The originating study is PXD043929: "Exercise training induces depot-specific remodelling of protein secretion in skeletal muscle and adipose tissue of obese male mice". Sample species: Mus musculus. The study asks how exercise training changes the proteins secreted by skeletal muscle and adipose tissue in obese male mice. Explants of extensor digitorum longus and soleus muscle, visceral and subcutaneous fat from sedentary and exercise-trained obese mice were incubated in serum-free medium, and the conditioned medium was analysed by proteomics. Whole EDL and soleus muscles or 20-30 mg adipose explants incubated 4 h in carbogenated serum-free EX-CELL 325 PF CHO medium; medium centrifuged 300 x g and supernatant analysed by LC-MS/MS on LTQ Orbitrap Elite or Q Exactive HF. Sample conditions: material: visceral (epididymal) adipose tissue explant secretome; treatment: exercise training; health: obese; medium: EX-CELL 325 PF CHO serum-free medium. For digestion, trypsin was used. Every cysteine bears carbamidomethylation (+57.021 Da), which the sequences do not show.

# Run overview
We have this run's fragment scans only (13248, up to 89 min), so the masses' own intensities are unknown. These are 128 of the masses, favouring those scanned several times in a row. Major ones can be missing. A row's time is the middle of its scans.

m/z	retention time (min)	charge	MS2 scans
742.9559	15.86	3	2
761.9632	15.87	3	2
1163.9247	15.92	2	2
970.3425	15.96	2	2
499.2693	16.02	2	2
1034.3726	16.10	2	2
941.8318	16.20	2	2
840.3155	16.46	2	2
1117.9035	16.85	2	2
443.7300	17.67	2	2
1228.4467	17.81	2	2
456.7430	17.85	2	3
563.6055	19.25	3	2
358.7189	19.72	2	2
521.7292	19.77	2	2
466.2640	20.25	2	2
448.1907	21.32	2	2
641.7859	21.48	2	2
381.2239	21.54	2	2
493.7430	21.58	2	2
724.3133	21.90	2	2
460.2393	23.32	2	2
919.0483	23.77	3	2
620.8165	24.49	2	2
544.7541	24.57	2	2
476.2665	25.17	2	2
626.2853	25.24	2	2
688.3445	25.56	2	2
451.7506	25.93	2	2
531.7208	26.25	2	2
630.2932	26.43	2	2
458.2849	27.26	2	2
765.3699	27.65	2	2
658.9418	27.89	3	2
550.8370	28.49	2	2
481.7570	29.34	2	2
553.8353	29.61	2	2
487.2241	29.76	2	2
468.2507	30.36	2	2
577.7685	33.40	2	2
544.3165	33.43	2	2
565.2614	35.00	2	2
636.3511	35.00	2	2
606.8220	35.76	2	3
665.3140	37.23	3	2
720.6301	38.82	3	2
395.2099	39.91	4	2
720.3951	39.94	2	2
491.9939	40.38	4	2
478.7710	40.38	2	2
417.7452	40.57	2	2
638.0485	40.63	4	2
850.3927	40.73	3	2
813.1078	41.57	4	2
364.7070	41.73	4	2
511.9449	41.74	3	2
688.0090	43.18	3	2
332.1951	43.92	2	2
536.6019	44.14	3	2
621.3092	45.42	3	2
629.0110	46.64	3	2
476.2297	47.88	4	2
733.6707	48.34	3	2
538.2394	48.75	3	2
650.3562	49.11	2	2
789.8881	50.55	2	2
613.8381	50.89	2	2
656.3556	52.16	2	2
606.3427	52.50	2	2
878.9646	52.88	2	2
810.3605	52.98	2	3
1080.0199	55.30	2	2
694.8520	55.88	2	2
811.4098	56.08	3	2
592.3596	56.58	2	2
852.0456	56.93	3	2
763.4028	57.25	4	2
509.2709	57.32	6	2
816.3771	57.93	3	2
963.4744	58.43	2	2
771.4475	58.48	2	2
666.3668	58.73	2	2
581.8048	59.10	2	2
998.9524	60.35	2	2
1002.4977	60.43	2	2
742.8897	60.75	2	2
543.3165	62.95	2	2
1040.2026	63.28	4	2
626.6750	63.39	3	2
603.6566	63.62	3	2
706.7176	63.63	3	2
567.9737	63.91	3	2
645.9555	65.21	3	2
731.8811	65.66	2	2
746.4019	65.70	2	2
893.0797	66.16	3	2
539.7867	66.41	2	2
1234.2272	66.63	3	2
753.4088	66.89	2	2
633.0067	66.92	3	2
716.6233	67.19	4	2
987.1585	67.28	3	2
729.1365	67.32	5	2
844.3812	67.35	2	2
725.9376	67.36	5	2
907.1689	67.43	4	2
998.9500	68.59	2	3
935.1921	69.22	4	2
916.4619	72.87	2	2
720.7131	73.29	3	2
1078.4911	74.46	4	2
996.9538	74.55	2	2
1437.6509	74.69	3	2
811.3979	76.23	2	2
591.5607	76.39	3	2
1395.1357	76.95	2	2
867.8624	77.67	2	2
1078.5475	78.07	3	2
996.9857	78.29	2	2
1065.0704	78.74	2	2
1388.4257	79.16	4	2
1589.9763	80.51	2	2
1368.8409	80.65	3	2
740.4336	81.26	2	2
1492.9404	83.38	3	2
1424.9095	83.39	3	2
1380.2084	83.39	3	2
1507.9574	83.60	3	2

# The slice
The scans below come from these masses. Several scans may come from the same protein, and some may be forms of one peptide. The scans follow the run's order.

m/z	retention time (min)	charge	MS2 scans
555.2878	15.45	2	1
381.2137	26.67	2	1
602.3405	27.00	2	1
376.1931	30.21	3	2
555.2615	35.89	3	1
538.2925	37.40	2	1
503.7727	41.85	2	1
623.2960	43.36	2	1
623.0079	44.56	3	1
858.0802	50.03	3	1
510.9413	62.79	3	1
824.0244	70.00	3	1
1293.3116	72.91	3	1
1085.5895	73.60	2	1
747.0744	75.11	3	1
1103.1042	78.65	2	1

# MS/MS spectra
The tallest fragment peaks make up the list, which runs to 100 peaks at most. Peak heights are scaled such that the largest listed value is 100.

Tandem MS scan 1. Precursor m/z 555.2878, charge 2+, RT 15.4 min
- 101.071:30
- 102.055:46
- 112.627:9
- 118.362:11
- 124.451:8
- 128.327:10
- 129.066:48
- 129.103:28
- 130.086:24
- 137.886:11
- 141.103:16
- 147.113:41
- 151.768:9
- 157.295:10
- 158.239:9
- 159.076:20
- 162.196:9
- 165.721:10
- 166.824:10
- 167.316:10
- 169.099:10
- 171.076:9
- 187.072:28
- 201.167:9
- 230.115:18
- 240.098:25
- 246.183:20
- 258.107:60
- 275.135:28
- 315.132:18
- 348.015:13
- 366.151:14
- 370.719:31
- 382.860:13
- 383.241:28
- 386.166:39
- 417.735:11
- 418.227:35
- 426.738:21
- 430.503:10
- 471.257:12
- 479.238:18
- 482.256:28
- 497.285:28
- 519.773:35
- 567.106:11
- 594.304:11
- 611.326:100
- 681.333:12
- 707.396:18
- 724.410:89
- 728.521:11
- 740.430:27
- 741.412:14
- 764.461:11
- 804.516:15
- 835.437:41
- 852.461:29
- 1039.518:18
Top candidate: AGEQINNHVK
How sure: secure, 99%
Competing matches: none found
From: Corticosteroid-binding globulin (Serpina6, Q06770)
What each peak is:
101.071,a_2
102.055,immonium E
129.066,b_2
129.103,y_1-H2O
130.086,y_1-NH3
147.113,y_1
159.076,internal GE-CO
187.072,internal GE
230.115,a_3
240.098,b_3-H2O
246.183,y_2
258.107,b_3
315.132,internal GEQ
366.151,internal NNH
383.241,y_3
386.166,b_4
418.227,y_7-NH3^2+
426.738,y_7^2+
479.238,internal INNH
482.256,y_8-H2O^2+
497.285,y_4
519.773,y_9^2+
594.304,y_5-NH3
611.326,y_5
724.410,y_6
835.437,y_7-NH3
852.461,y_7

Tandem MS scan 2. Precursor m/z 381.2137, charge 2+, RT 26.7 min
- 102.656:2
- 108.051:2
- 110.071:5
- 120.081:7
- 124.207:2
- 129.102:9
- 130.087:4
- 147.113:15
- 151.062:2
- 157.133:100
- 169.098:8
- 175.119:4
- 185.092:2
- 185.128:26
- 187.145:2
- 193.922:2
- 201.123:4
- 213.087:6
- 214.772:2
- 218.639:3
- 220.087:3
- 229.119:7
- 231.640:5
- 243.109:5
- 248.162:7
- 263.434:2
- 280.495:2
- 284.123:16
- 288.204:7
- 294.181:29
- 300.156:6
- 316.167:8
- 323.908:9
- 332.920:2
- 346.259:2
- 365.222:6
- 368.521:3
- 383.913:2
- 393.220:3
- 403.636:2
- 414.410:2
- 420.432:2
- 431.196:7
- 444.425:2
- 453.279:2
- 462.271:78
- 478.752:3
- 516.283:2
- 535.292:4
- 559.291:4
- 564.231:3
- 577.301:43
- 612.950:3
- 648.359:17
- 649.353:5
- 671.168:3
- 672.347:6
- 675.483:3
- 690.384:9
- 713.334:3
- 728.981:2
Top candidate: ALDPAFK
How sure: secure, 99%
Competing matches: none found
From: Laminin subunit beta-1 (Lamb1, P02469)
What each peak is:
120.081,immonium F
129.102,y_1-H2O
130.087,y_1-NH3
147.113,y_1
157.133,a_2
169.098,internal PA
185.092,internal DP-CO
185.128,b_2
201.123,internal LD-CO
213.087,internal DP
229.119,internal LD
231.640,y_4^2+
284.123,internal DPA
294.181,y_2
300.156,b_3
316.167,internal PAF
365.222,y_3
431.196,internal DPAF
462.271,y_4
559.291,y_5-H2O
577.301,y_5
690.384,y_6

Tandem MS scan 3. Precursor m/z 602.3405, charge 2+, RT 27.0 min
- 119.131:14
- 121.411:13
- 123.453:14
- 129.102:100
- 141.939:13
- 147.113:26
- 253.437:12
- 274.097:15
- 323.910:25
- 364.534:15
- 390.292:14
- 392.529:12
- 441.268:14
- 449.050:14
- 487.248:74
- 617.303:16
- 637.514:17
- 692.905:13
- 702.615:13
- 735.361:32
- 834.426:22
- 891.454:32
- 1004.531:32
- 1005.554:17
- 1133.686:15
Top candidate: KAIGVTFPQDK
How sure: secure, 99%
Competing matches: none found
From: Trans-1,2-dihydrobenzene-1,2-diol dehydrogenase (Dhdh, Q9DBB8)
What each peak is:
129.102,y_1-H2O
147.113,y_1
487.248,y_4
735.361,y_6
834.426,y_7
891.454,y_8
1004.531,y_9

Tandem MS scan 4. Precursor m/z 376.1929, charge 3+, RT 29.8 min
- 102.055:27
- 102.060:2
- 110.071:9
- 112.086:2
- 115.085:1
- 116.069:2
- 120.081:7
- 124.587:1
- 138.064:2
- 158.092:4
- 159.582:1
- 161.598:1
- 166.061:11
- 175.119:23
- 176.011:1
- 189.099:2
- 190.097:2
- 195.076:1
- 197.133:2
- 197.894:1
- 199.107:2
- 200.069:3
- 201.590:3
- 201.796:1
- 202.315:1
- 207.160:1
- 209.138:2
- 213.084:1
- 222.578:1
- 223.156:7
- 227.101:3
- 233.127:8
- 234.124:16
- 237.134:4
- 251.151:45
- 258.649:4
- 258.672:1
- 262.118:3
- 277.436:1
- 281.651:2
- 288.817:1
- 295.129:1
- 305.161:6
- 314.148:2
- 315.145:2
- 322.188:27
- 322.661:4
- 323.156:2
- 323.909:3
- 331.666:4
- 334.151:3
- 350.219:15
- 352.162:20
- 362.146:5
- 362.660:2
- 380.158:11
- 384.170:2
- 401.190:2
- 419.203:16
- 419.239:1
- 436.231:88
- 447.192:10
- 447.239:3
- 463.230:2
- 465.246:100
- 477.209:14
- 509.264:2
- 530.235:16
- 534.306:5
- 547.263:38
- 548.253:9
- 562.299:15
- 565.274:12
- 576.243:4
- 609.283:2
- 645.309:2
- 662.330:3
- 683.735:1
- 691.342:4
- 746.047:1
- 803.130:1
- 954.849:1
Top candidate: LHVDPENFR
How sure: secure, 99%
Competing matches: none found
From: Hemoglobin subunit beta-1 (Hbb-b1, P02088) (or a close relative)
What each peak is:
102.055,immonium E
110.071,immonium H
112.086,immonium R-NH3
120.081,immonium F
158.092,y_1-NH3
161.598,y_2^2+
175.119,y_1
199.107,internal PE-CO
209.138,internal HV-CO
223.156,a_2
227.101,internal PE
233.127,b_4^2+
234.124,internal NF-CO
237.134,internal HV
251.151,b_2
262.118,internal NF
281.651,b_5^2+
305.161,y_2-NH3
322.188,y_2
322.661,y_5-H2O^2+
323.156,y_5-NH3^2+
331.666,y_5^2+
350.219,b_3
352.162,internal HVD
419.203,y_3-NH3
436.231,y_3
447.239,b_4-H2O
465.246,b_4
534.306,a_5
547.263,y_4-H2O
548.253,y_4-NH3
562.299,b_5
565.274,y_4
662.330,y_5
691.342,b_6

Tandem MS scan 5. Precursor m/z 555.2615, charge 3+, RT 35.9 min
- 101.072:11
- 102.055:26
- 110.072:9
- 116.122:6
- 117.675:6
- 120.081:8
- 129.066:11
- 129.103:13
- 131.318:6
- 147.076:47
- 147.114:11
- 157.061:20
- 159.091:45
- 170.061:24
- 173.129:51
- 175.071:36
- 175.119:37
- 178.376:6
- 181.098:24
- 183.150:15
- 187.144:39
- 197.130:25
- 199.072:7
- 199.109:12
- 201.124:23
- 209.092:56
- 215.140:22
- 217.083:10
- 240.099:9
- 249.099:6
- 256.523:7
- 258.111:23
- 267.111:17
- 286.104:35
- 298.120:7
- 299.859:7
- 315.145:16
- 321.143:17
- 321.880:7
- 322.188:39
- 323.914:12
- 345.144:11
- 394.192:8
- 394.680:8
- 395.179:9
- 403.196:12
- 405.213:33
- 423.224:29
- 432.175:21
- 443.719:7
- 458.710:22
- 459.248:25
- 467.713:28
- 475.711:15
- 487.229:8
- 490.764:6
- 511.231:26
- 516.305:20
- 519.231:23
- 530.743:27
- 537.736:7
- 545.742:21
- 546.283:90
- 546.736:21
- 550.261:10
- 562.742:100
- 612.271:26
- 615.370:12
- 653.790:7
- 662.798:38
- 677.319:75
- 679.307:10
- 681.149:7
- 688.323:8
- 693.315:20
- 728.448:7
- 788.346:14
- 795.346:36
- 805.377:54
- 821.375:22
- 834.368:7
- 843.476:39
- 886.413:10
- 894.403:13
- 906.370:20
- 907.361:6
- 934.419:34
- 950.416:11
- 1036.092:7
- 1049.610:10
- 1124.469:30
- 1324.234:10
Top candidate: EPITVSSEQM[Oxidation]SHFR
How sure: secure, 99%
Competing matches: none found
From: Carbonic anhydrase 2 (Ca2, P00920)
What each peak is:
101.072,immonium Q
102.055,a_1
110.072,immonium H
120.081,immonium F
175.119,y_1
199.109,a_2
209.092,b_2-H2O
322.188,y_2
345.144,internal SEQ
423.224,b_4-H2O
432.175,internal SSEQ
459.248,y_3
475.711,y_7^2+
487.229,y_8-CH4SO^2+
519.231,y_8^2+
530.743,y_9-CH4SO^2+
546.283,y_4
562.742,y_9^2+
612.271,y_10^2+
653.790,y_11-H2O^2+
662.798,y_11^2+
693.315,y_5
821.375,y_6
886.413,y_7-CH4SO
950.416,y_7
1124.469,y_9

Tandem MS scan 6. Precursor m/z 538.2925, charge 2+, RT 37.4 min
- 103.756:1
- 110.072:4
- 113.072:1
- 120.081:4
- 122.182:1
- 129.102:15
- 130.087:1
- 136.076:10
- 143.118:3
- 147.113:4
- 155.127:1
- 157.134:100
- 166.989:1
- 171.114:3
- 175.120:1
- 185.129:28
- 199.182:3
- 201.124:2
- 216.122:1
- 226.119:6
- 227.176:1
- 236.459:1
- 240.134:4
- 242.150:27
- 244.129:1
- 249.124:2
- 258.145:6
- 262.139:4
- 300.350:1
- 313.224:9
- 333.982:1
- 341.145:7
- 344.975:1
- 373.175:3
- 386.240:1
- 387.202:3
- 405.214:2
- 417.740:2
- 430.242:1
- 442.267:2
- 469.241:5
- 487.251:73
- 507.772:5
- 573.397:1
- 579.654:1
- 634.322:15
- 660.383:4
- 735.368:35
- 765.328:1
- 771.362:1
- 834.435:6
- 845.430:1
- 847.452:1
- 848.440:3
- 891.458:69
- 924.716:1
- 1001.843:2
Relative to scan 3, this peptide measures about 128.10 Da lighter. Recurring here: that scan's y_1, y_4, y_6, y_7 and y_8.
Top candidate: AIGVTFPQDK
How sure: secure, 99%
Competing matches: none found
From: Trans-1,2-dihydrobenzene-1,2-diol dehydrogenase (Dhdh, Q9DBB8)
What each peak is:
120.081,immonium F
129.102,y_1-H2O
130.087,y_1-NH3
143.118,internal IG-CO
147.113,y_1
157.134,a_2
171.114,internal IG
185.129,b_2
201.124,internal VT
226.119,internal PQ
240.134,internal GVT-H2O
242.150,b_3
244.129,y_2-H2O
249.124,internal TF
258.145,internal GVT
262.139,y_2
341.145,internal PQD
373.175,y_3-NH3
405.214,internal GVTF
442.267,b_5
469.241,y_4-H2O
487.251,y_4
634.322,y_5
735.368,y_6
834.435,y_7
891.458,y_8

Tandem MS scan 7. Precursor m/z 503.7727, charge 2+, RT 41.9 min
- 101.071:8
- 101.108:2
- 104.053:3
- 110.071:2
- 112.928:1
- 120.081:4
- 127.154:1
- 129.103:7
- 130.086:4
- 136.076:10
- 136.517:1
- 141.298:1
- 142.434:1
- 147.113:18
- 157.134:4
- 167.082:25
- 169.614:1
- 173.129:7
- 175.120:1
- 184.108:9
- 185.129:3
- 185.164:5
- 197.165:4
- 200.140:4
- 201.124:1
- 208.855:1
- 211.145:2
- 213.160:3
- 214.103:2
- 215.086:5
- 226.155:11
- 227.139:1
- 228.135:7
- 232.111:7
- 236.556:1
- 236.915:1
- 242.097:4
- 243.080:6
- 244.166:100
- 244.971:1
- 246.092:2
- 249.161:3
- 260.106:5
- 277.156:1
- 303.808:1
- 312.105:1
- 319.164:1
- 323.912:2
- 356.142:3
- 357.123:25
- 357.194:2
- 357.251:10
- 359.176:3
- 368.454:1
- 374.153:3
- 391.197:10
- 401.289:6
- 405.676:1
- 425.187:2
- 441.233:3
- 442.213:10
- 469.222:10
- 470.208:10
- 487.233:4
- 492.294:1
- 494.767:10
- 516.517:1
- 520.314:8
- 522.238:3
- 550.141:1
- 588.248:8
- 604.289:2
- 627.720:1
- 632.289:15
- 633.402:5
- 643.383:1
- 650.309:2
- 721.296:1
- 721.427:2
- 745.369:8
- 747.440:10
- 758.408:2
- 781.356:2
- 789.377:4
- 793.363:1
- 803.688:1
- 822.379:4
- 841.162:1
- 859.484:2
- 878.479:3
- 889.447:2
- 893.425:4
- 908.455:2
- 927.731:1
Top candidate: QMNLYIPK
How sure: secure, 99%
Competing matches: none found
From: Corticosteroid-binding globulin (Serpina6, Q06770)
What each peak is:
101.071,a_1
101.108,immonium K
104.053,immonium M
129.103,y_1-H2O
130.086,y_1-NH3
136.076,immonium Y
147.113,y_1
200.140,internal NL-CO
211.145,internal IP
226.155,y_2-H2O
227.139,y_2-NH3
228.135,internal NL
232.111,a_2
242.097,b_2-H2O
243.080,b_2-NH3
244.166,y_2
246.092,internal MN
249.161,internal LY-CO
260.106,b_2
277.156,internal LY
356.142,b_3-H2O
357.123,b_3-NH3
357.251,y_3
359.176,internal MNL
374.153,b_3
391.197,internal NLY
469.222,b_4-H2O
470.208,b_4-NH3
487.233,b_4
494.767,parent-H2O^2+
520.314,y_4
522.238,internal MNLY
632.289,b_5-H2O
633.402,y_5
745.369,b_6-H2O
747.440,y_6
878.479,y_7

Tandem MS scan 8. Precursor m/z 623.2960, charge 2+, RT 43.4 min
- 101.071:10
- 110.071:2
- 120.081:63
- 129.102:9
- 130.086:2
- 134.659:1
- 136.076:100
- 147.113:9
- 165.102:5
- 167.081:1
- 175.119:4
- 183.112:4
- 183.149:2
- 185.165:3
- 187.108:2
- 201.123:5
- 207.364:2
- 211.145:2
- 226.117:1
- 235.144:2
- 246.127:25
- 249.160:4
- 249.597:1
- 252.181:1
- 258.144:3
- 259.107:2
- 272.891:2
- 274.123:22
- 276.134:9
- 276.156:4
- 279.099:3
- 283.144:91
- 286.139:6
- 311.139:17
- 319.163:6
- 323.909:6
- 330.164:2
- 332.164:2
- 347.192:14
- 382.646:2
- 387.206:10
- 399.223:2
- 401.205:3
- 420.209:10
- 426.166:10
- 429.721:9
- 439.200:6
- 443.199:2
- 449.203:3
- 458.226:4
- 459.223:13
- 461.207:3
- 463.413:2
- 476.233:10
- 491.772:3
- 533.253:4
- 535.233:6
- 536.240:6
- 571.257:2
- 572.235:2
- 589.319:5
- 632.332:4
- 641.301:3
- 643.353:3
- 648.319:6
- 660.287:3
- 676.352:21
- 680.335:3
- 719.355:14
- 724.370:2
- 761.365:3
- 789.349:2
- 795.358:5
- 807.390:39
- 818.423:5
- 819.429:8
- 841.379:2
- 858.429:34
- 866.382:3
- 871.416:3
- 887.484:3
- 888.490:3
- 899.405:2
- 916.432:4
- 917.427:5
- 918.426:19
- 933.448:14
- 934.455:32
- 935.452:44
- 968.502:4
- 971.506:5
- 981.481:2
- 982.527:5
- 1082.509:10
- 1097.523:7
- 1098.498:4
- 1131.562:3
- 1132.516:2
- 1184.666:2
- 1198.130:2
Top candidate: YFQMSLEAEK
How sure: secure, 99%
Competing matches: none found
From: Laminin subunit beta-1 (Lamb1, P02469)
What each peak is:
101.071,immonium Q
120.081,immonium F
129.102,y_1-H2O
130.086,y_1-NH3
136.076,immonium Y
147.113,y_1
183.112,internal SL-H2O
201.123,internal SL
258.144,y_2-H2O
276.134,internal FQ
276.156,y_2
283.144,a_2
311.139,b_2
330.164,y_3-NH3
332.164,internal MSL
347.192,y_3
401.205,internal SLEA
439.200,b_3
458.226,y_4-H2O
459.223,y_8-H2O^2+
461.207,internal MSLE
476.233,y_4
533.253,y_9-NH3^2+
589.319,y_5
676.352,y_6
807.390,y_7
899.405,b_7
917.427,y_8-H2O
918.426,y_8-NH3
935.452,y_8
1082.509,y_9

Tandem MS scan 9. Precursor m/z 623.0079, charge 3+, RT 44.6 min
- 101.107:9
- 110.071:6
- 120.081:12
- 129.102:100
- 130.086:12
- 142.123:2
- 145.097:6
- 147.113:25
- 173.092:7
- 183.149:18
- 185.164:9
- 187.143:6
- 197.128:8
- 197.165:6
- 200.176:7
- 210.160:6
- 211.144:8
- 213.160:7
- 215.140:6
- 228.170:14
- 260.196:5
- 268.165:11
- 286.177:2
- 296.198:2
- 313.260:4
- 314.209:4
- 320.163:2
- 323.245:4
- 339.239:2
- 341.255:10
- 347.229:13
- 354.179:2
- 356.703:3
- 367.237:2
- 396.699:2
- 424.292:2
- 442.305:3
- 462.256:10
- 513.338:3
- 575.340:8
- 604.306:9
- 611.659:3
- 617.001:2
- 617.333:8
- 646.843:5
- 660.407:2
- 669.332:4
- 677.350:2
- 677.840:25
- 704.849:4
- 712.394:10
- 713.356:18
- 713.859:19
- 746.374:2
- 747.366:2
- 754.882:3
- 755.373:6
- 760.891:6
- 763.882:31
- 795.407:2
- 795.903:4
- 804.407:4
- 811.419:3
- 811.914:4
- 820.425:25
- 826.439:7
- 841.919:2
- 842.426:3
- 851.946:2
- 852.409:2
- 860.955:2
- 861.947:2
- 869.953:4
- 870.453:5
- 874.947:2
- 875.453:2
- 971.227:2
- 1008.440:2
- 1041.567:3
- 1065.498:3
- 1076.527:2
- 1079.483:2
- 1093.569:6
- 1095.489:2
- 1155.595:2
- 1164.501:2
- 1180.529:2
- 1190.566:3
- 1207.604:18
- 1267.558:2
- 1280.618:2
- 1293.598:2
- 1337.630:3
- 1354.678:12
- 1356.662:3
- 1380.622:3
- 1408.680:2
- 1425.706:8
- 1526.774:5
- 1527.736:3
Top candidate: KVITAFND[Dehydrated]GLNHLDSLK
How sure: probable, 85%
Competing matches: none found
From: Hemoglobin subunit beta-1 (Hbb-b1, P02088) (or a close relative)
What each peak is:
101.107,a_1
110.071,immonium H
120.081,immonium F
129.102,y_1-H2O
130.086,y_1-NH3
145.097,internal TA-CO
147.113,y_1
173.092,internal TA
185.164,internal VI-CO
187.143,internal IT-CO
197.128,internal IT-H2O
200.176,a_2
210.160,b_2-H2O
211.144,b_2-NH3
213.160,internal VI
215.140,internal IT
228.170,b_2
260.196,y_2
268.165,internal ITA-H2O
286.177,internal ITA
296.198,internal VIT-H2O
313.260,a_3
314.209,internal VIT
323.245,b_3-H2O
341.255,b_3
347.229,y_3
356.703,y_6^2+
424.292,b_4-H2O
442.305,b_4
462.256,y_4
513.338,b_5
575.340,y_5
604.306,y_11^2+
617.001,parent-H2O^3+
617.333,parent-NH3^3+
646.843,b_12^2+
660.407,b_6
669.332,y_12-NH3^2+
677.840,y_12^2+
704.849,y_13-NH3^2+
712.394,y_6
713.356,y_13^2+
713.859,y_13^2+ isotope
754.882,y_14-H2O^2+
755.373,y_14-NH3^2+
760.891,b_14^2+
763.882,y_14^2+
795.407,b_15-H2O^2+
795.903,b_15-NH3^2+
804.407,b_15^2+
811.419,y_15-H2O^2+
811.914,y_15-NH3^2+
820.425,y_15^2+
826.439,y_7
851.946,b_16-H2O^2+
860.955,b_16^2+
869.953,y_16^2+
870.453,y_16^2+ isotope
1041.567,b_10
1076.527,y_10-NH3
1093.569,y_10
1190.566,y_11-NH3
1207.604,y_11
1337.630,y_12-NH3
1354.678,y_12
1408.680,y_13-NH3
1425.706,y_13
1526.774,y_14

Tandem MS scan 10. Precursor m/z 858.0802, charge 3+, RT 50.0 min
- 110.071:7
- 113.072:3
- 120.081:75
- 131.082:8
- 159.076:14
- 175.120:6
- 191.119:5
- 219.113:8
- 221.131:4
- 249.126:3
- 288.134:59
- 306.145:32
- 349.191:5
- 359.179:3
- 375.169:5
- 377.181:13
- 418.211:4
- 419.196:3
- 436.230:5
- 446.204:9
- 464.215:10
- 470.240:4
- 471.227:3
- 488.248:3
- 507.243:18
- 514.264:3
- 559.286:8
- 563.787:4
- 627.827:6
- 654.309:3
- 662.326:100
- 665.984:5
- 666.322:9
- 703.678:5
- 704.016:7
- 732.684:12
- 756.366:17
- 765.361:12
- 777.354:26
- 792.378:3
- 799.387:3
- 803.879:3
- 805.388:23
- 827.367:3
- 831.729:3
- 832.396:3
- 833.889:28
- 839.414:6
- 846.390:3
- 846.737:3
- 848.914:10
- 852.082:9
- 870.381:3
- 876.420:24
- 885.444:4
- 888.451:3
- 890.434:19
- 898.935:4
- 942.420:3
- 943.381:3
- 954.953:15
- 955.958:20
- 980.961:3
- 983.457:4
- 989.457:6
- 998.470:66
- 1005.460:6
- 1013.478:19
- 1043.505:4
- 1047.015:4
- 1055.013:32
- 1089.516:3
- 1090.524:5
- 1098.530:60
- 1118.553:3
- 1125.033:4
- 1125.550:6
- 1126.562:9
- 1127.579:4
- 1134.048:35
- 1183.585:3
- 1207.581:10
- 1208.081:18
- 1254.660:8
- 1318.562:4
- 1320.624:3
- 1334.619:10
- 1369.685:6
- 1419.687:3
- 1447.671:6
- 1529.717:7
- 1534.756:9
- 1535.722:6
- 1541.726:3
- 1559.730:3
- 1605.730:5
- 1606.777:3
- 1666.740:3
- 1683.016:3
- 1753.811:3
Against scan 4, this peptide measures about 1445.66 Da heavier. Recurring here: that scan's y_1, y_3 and y_5. Shifted by that mass, divided by the ion's charge: that scan's b_4^2+ to 955.958 (b_17^2+ here).
Top candidate: GTFASLSELHCDKLHVDPENFR
How sure: secure, 99%
Competing matches: none found
From: Hemoglobin subunit beta-1 (Hbb-b1, P02088) (or a close relative)
What each peak is:
110.071,immonium H
120.081,immonium F
131.082,a_2
159.076,b_2
175.120,y_1
191.119,internal FA-CO
219.113,internal FA
221.131,internal TF-CO
249.126,internal TF
288.134,b_3-H2O
306.145,b_3
377.181,b_4
436.230,y_3
446.204,b_5-H2O
464.215,b_5
507.243,y_8^2+
559.286,b_6-H2O
563.787,y_9^2+
627.827,y_10^2+
662.326,y_5
756.366,y_19^3+
765.361,y_12^2+
777.354,y_6
805.388,y_20^3+
833.889,y_13^2+
848.914,b_15^2+
852.082,parent-H2O^3+
876.420,y_7
888.451,b_9-H2O
890.434,y_14^2+
954.953,y_15^2+
955.958,b_17^2+
989.457,y_16-H2O^2+
998.470,y_16^2+
1013.478,y_8
1055.013,y_17^2+
1089.516,y_18-H2O^2+
1098.530,y_18^2+
1125.033,y_19-H2O^2+
1126.562,y_9
1134.048,y_19^2+
1207.581,y_20^2+
1208.081,y_20^2+ isotope
1254.660,y_10
1318.562,b_12
1369.685,y_11
1529.717,y_12

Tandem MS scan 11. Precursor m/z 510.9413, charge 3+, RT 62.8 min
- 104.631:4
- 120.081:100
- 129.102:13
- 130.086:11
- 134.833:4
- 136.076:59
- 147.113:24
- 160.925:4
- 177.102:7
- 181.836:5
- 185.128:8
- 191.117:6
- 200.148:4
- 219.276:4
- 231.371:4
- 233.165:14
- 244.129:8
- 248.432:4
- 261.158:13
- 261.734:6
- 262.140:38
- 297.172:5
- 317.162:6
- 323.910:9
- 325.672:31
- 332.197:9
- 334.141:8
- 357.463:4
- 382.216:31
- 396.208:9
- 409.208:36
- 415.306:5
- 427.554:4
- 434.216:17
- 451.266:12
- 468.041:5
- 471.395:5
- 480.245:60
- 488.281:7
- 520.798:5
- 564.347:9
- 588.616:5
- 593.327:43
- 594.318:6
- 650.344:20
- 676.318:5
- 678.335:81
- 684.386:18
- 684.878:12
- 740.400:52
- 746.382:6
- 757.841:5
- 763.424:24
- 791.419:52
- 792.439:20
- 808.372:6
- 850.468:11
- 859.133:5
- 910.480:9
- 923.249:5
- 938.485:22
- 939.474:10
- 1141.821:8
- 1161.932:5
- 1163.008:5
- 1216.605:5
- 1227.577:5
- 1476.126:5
Top candidate: YNRPFIFLAFDK
How sure: secure, 99%
Competing matches: none found
From: Corticosteroid-binding globulin (Serpina6, Q06770)
What each peak is:
120.081,immonium F
129.102,y_1-H2O
130.086,y_1-NH3
136.076,immonium Y
147.113,y_1
185.128,internal LA
233.165,internal FI-CO
244.129,y_2-H2O
261.158,internal FI
262.140,y_2
297.172,y_5^2+
332.197,internal FLA
334.141,internal AFD
396.208,b_6^2+
409.208,y_3
434.216,b_3
480.245,y_4
593.327,y_5
650.344,a_5
678.335,b_5
684.386,y_11^2+
740.400,y_6
763.424,a_6
791.419,b_6
938.485,b_7

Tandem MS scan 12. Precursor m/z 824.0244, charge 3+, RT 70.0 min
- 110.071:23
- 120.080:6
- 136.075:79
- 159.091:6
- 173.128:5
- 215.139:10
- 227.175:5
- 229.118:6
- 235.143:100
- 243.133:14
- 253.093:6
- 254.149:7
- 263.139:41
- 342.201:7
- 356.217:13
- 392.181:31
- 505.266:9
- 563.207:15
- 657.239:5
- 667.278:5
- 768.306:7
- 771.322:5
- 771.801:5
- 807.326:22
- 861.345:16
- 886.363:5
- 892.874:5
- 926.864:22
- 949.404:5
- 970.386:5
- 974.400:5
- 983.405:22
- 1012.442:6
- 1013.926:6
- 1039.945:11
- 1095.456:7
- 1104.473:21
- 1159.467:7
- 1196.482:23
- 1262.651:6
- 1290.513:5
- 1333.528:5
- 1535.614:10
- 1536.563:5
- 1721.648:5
Top candidate: YVELLMWSDHPEYPFHDEY
How sure: secure, 99%
Competing matches: none found
From: Aldo-keto reductase family 1 member D1 (Akr1d1, Q8VCX1)
What each peak is:
110.071,immonium H
120.080,immonium F
136.075,immonium Y
159.091,immonium W
215.139,internal EL-CO
227.175,internal LL
229.118,internal VE
235.143,a_2
243.133,internal EL
253.093,internal DH
263.139,b_2
342.201,internal VEL
356.217,internal ELL
392.181,b_3
505.266,b_4
563.207,y_4
667.278,y_10^2+
768.306,y_12^2+
807.326,y_6
861.345,y_13^2+
926.864,y_14^2+
970.386,y_7
974.400,y_15-H2O^2+
983.405,y_15^2+
1039.945,y_16^2+
1095.456,y_17-H2O^2+
1104.473,y_17^2+
1196.482,y_9
1333.528,y_10
1535.614,y_12

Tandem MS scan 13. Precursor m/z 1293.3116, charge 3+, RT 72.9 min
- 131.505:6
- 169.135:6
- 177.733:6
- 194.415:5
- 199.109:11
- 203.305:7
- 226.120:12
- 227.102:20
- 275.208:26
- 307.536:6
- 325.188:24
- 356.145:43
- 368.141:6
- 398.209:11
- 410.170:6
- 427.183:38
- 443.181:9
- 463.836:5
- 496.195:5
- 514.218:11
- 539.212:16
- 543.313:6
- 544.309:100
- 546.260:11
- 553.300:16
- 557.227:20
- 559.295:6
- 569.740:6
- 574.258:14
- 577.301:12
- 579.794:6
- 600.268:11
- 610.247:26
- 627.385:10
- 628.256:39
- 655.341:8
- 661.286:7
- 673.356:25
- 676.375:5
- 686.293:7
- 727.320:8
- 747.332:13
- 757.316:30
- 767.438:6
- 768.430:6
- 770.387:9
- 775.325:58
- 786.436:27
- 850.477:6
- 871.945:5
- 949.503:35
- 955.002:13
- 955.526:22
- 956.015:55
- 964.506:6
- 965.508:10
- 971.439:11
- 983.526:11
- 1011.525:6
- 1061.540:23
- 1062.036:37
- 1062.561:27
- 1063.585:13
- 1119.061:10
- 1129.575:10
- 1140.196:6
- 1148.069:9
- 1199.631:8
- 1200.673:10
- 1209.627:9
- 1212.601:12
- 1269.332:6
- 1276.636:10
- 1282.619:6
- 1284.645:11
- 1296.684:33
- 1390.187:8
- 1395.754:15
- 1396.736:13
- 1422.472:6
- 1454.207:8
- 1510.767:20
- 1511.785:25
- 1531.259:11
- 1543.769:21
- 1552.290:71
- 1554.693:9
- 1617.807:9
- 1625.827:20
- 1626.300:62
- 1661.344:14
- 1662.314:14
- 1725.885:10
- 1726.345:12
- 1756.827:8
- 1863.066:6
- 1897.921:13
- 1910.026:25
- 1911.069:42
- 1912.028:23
Top candidate: GGSPEEAFPVQLDLTTNPQGDTLDVSFLYLEPGDKK
How sure: probable, 90%
Competing matches: none found
From: Fetuin-B (Fetub, Q9QXC1)
What each peak is:
199.109,internal PE-CO
226.120,internal PQ
227.102,internal PE
275.208,y_2
325.188,internal PVQ
356.145,internal PEE
410.170,b_5-H2O
427.183,internal PEEA
539.212,b_6-H2O
544.309,y_5
553.300,internal PVQLD
557.227,b_6
610.247,b_7-H2O
628.256,b_7
655.341,y_6-H2O
673.356,y_6
747.332,a_8
757.316,b_8-H2O
768.430,y_7-H2O
775.325,b_8
786.436,y_7
949.503,y_8
971.439,b_10
1061.540,y_19^2+
1062.036,y_19^2+ isotope
1209.627,y_10
1212.601,b_12
1296.684,y_11
1390.187,y_25^2+
1395.754,y_12
1454.207,y_26^2+
1510.767,y_13
1543.769,y_28-NH3^2+
1552.290,y_28^2+
1625.827,y_29^2+
1661.344,y_30^2+
1725.885,y_31^2+
1756.827,b_17

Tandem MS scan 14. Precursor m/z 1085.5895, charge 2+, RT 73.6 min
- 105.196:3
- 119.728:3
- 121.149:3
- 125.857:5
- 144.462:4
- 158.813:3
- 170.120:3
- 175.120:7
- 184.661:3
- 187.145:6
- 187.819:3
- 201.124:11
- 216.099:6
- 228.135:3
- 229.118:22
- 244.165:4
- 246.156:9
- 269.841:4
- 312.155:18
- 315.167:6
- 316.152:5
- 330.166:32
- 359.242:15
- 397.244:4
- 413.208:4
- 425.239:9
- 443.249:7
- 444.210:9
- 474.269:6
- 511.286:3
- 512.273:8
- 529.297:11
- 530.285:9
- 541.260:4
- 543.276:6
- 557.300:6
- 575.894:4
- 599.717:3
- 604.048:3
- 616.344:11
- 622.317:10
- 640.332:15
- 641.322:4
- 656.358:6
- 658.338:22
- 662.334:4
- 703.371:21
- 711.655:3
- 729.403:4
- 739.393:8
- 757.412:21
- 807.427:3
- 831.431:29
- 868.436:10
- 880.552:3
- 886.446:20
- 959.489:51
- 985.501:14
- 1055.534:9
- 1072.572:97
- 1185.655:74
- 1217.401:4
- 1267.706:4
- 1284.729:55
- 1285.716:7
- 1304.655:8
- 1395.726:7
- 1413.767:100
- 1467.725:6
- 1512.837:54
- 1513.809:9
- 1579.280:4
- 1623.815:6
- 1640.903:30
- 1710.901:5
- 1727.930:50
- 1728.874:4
Top candidate: VETLSQVEVILQQSAADIAR
How sure: secure, 99%
Competing matches: none found
From: Laminin subunit beta-1 (Lamb1, P02469)
What each peak is:
175.120,y_1
201.124,a_2
216.099,internal SQ
228.135,internal QV
229.118,b_2
246.156,y_2
312.155,b_3-H2O
315.167,internal SQV
330.166,b_3
359.242,y_3
425.239,b_4-H2O
443.249,b_4
444.210,internal SQVE
474.269,y_4
512.273,b_5-H2O
530.285,b_5
616.344,y_6
640.332,b_6-H2O
641.322,b_6-NH3
658.338,b_6
703.371,y_7
739.393,b_7-H2O
757.412,b_7
831.431,y_8
868.436,b_8-H2O
886.446,b_8
959.489,y_9
1055.534,y_10-NH3
1072.572,y_10
1185.655,y_11
1267.706,y_12-NH3
1284.729,y_12
1413.767,y_13
1512.837,y_14
1640.903,y_15
1710.901,y_16-NH3
1727.930,y_16

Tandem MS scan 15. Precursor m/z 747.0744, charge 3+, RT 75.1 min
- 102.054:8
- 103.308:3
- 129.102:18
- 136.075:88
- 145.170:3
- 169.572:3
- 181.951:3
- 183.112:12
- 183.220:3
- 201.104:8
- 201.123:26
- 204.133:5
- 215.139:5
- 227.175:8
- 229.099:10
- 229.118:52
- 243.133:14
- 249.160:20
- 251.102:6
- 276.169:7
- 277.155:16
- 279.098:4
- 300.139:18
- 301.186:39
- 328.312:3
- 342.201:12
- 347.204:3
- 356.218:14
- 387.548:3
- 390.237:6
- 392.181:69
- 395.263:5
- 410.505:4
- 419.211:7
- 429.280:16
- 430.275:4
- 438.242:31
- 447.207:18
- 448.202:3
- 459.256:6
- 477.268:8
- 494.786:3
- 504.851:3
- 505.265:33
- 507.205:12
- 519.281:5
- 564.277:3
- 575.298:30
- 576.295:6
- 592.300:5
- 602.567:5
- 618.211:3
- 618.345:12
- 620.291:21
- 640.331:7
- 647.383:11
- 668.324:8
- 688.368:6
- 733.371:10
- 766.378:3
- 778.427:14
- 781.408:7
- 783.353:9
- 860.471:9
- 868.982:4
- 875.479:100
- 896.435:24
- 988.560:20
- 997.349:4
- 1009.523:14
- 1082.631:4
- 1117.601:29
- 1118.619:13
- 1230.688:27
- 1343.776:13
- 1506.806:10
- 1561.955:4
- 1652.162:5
Top candidate: LDYIDLYIIELPMAFKPGK
How sure: secure, 99%
Competing matches: none found
From: Aldo-keto reductase family 1 member D1 (Akr1d1, Q8VCX1)
What each peak is:
102.054,immonium E
129.102,y_1-H2O
136.075,immonium Y
201.104,internal PM-CO
201.123,a_2
204.133,y_2
215.139,internal IE-CO
227.175,internal II
229.099,internal PM
229.118,b_2
243.133,internal IE
249.160,internal YI-CO
251.102,internal DY-CO
276.169,internal FK
277.155,internal YI
279.098,internal DY
300.139,internal PMA
301.186,y_3
342.201,internal IDL
347.204,internal AFK
356.218,internal IIE
390.237,internal LYI
392.181,b_3
429.280,y_4
438.242,y_8^2+
447.207,internal PMAF
477.268,a_4
494.786,y_9^2+
505.265,b_4
507.205,internal DYID
519.281,internal YIIE
575.298,internal PMAFK
592.300,a_5
620.291,b_5
647.383,y_6
733.371,b_6
778.427,y_7
875.479,y_8
896.435,b_7
988.560,y_9
1009.523,b_8
1117.601,y_10
1230.688,y_11
1343.776,y_12

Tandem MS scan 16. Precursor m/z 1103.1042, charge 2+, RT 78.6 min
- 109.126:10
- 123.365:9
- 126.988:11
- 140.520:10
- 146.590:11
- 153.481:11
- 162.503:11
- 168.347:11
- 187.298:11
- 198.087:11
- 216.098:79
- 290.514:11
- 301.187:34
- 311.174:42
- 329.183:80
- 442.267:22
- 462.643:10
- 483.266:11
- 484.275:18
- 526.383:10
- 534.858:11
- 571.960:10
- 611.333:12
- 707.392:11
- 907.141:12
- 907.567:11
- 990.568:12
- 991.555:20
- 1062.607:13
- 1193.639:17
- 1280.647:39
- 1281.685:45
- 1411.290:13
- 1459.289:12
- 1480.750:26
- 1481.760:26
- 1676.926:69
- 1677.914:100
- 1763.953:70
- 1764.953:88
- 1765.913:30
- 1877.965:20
Top candidate: NTLISPVSISMALAMLSLSTR
How sure: probable, 90%
Competing matches: none found
From: Corticosteroid-binding globulin (Serpina6, Q06770)
What each peak is:
198.087,b_2-H2O
216.098,b_2
301.187,a_3
311.174,b_3-H2O
329.183,b_3
442.267,b_4
484.275,internal PVSIS
991.555,y_9
1062.607,y_10
1193.639,y_11
1280.647,y_12
1676.926,y_16
1763.953,y_17
1764.953,y_17 isotope

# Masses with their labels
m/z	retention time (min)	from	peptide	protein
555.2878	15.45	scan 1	AGEQINNHVK	Serpina6
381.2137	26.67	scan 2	ALDPAFK	Lamb1
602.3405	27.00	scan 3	KAIGVTFPQDK	Dhdh
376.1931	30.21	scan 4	LHVDPENFR	Hbb-b1 (or a close relative)
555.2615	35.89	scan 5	EPITVSSEQM[Oxidation]SHFR	Ca2
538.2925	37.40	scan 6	AIGVTFPQDK	Dhdh
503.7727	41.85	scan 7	QMNLYIPK	Serpina6
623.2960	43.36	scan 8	YFQMSLEAEK	Lamb1
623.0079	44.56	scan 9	KVITAFND[Dehydrated]GLNHLDSLK	Hbb-b1 (or a close relative)
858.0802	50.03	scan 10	GTFASLSELHCDKLHVDPENFR	Hbb-b1 (or a close relative)
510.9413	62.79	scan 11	YNRPFIFLAFDK	Serpina6
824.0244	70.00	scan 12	YVELLMWSDHPEYPFHDEY	Akr1d1
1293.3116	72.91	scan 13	GGSPEEAFPVQLDLTTNPQGDTLDVSFLYLEPGDKK	Fetub
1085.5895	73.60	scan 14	VETLSQVEVILQQSAADIAR	Lamb1
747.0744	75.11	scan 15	LDYIDLYIIELPMAFKPGK	Akr1d1
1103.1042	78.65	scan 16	NTLISPVSISMALAMLSLSTR	Serpina6

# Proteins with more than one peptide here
- Scans 1, 7, 11 and 16: 4 peptides of Corticosteroid-binding globulin (Serpina6, Q06770). These scans cover residues 57-77, 159-168, 289-296 and 371-382 of its 397 residues.
- Scans 2, 8 and 14: 3 peptides of Laminin subunit beta-1 (Lamb1, P02469). These scans cover residues 209-215, 1324-1333 and 1551-1570 of its 1786 residues.
- Scans 3 and 6: 2 peptides of Trans-1,2-dihydrobenzene-1,2-diol dehydrogenase (Dhdh, Q9DBB8). These scans cover residues 322-332 of its 333 residues.
- Scans 4, 9 and 10: 3 peptides of Hemoglobin subunit beta-1 (Hbb-b1, P02088). These scans cover residues 67-105 of its 147 residues. 2 of the peptides could also come from a close relative.
- Scans 12 and 15: 2 peptides of Aldo-keto reductase family 1 member D1 (Akr1d1, Q8VCX1). These scans cover residues 110-128 and 307-325 of its 325 residues.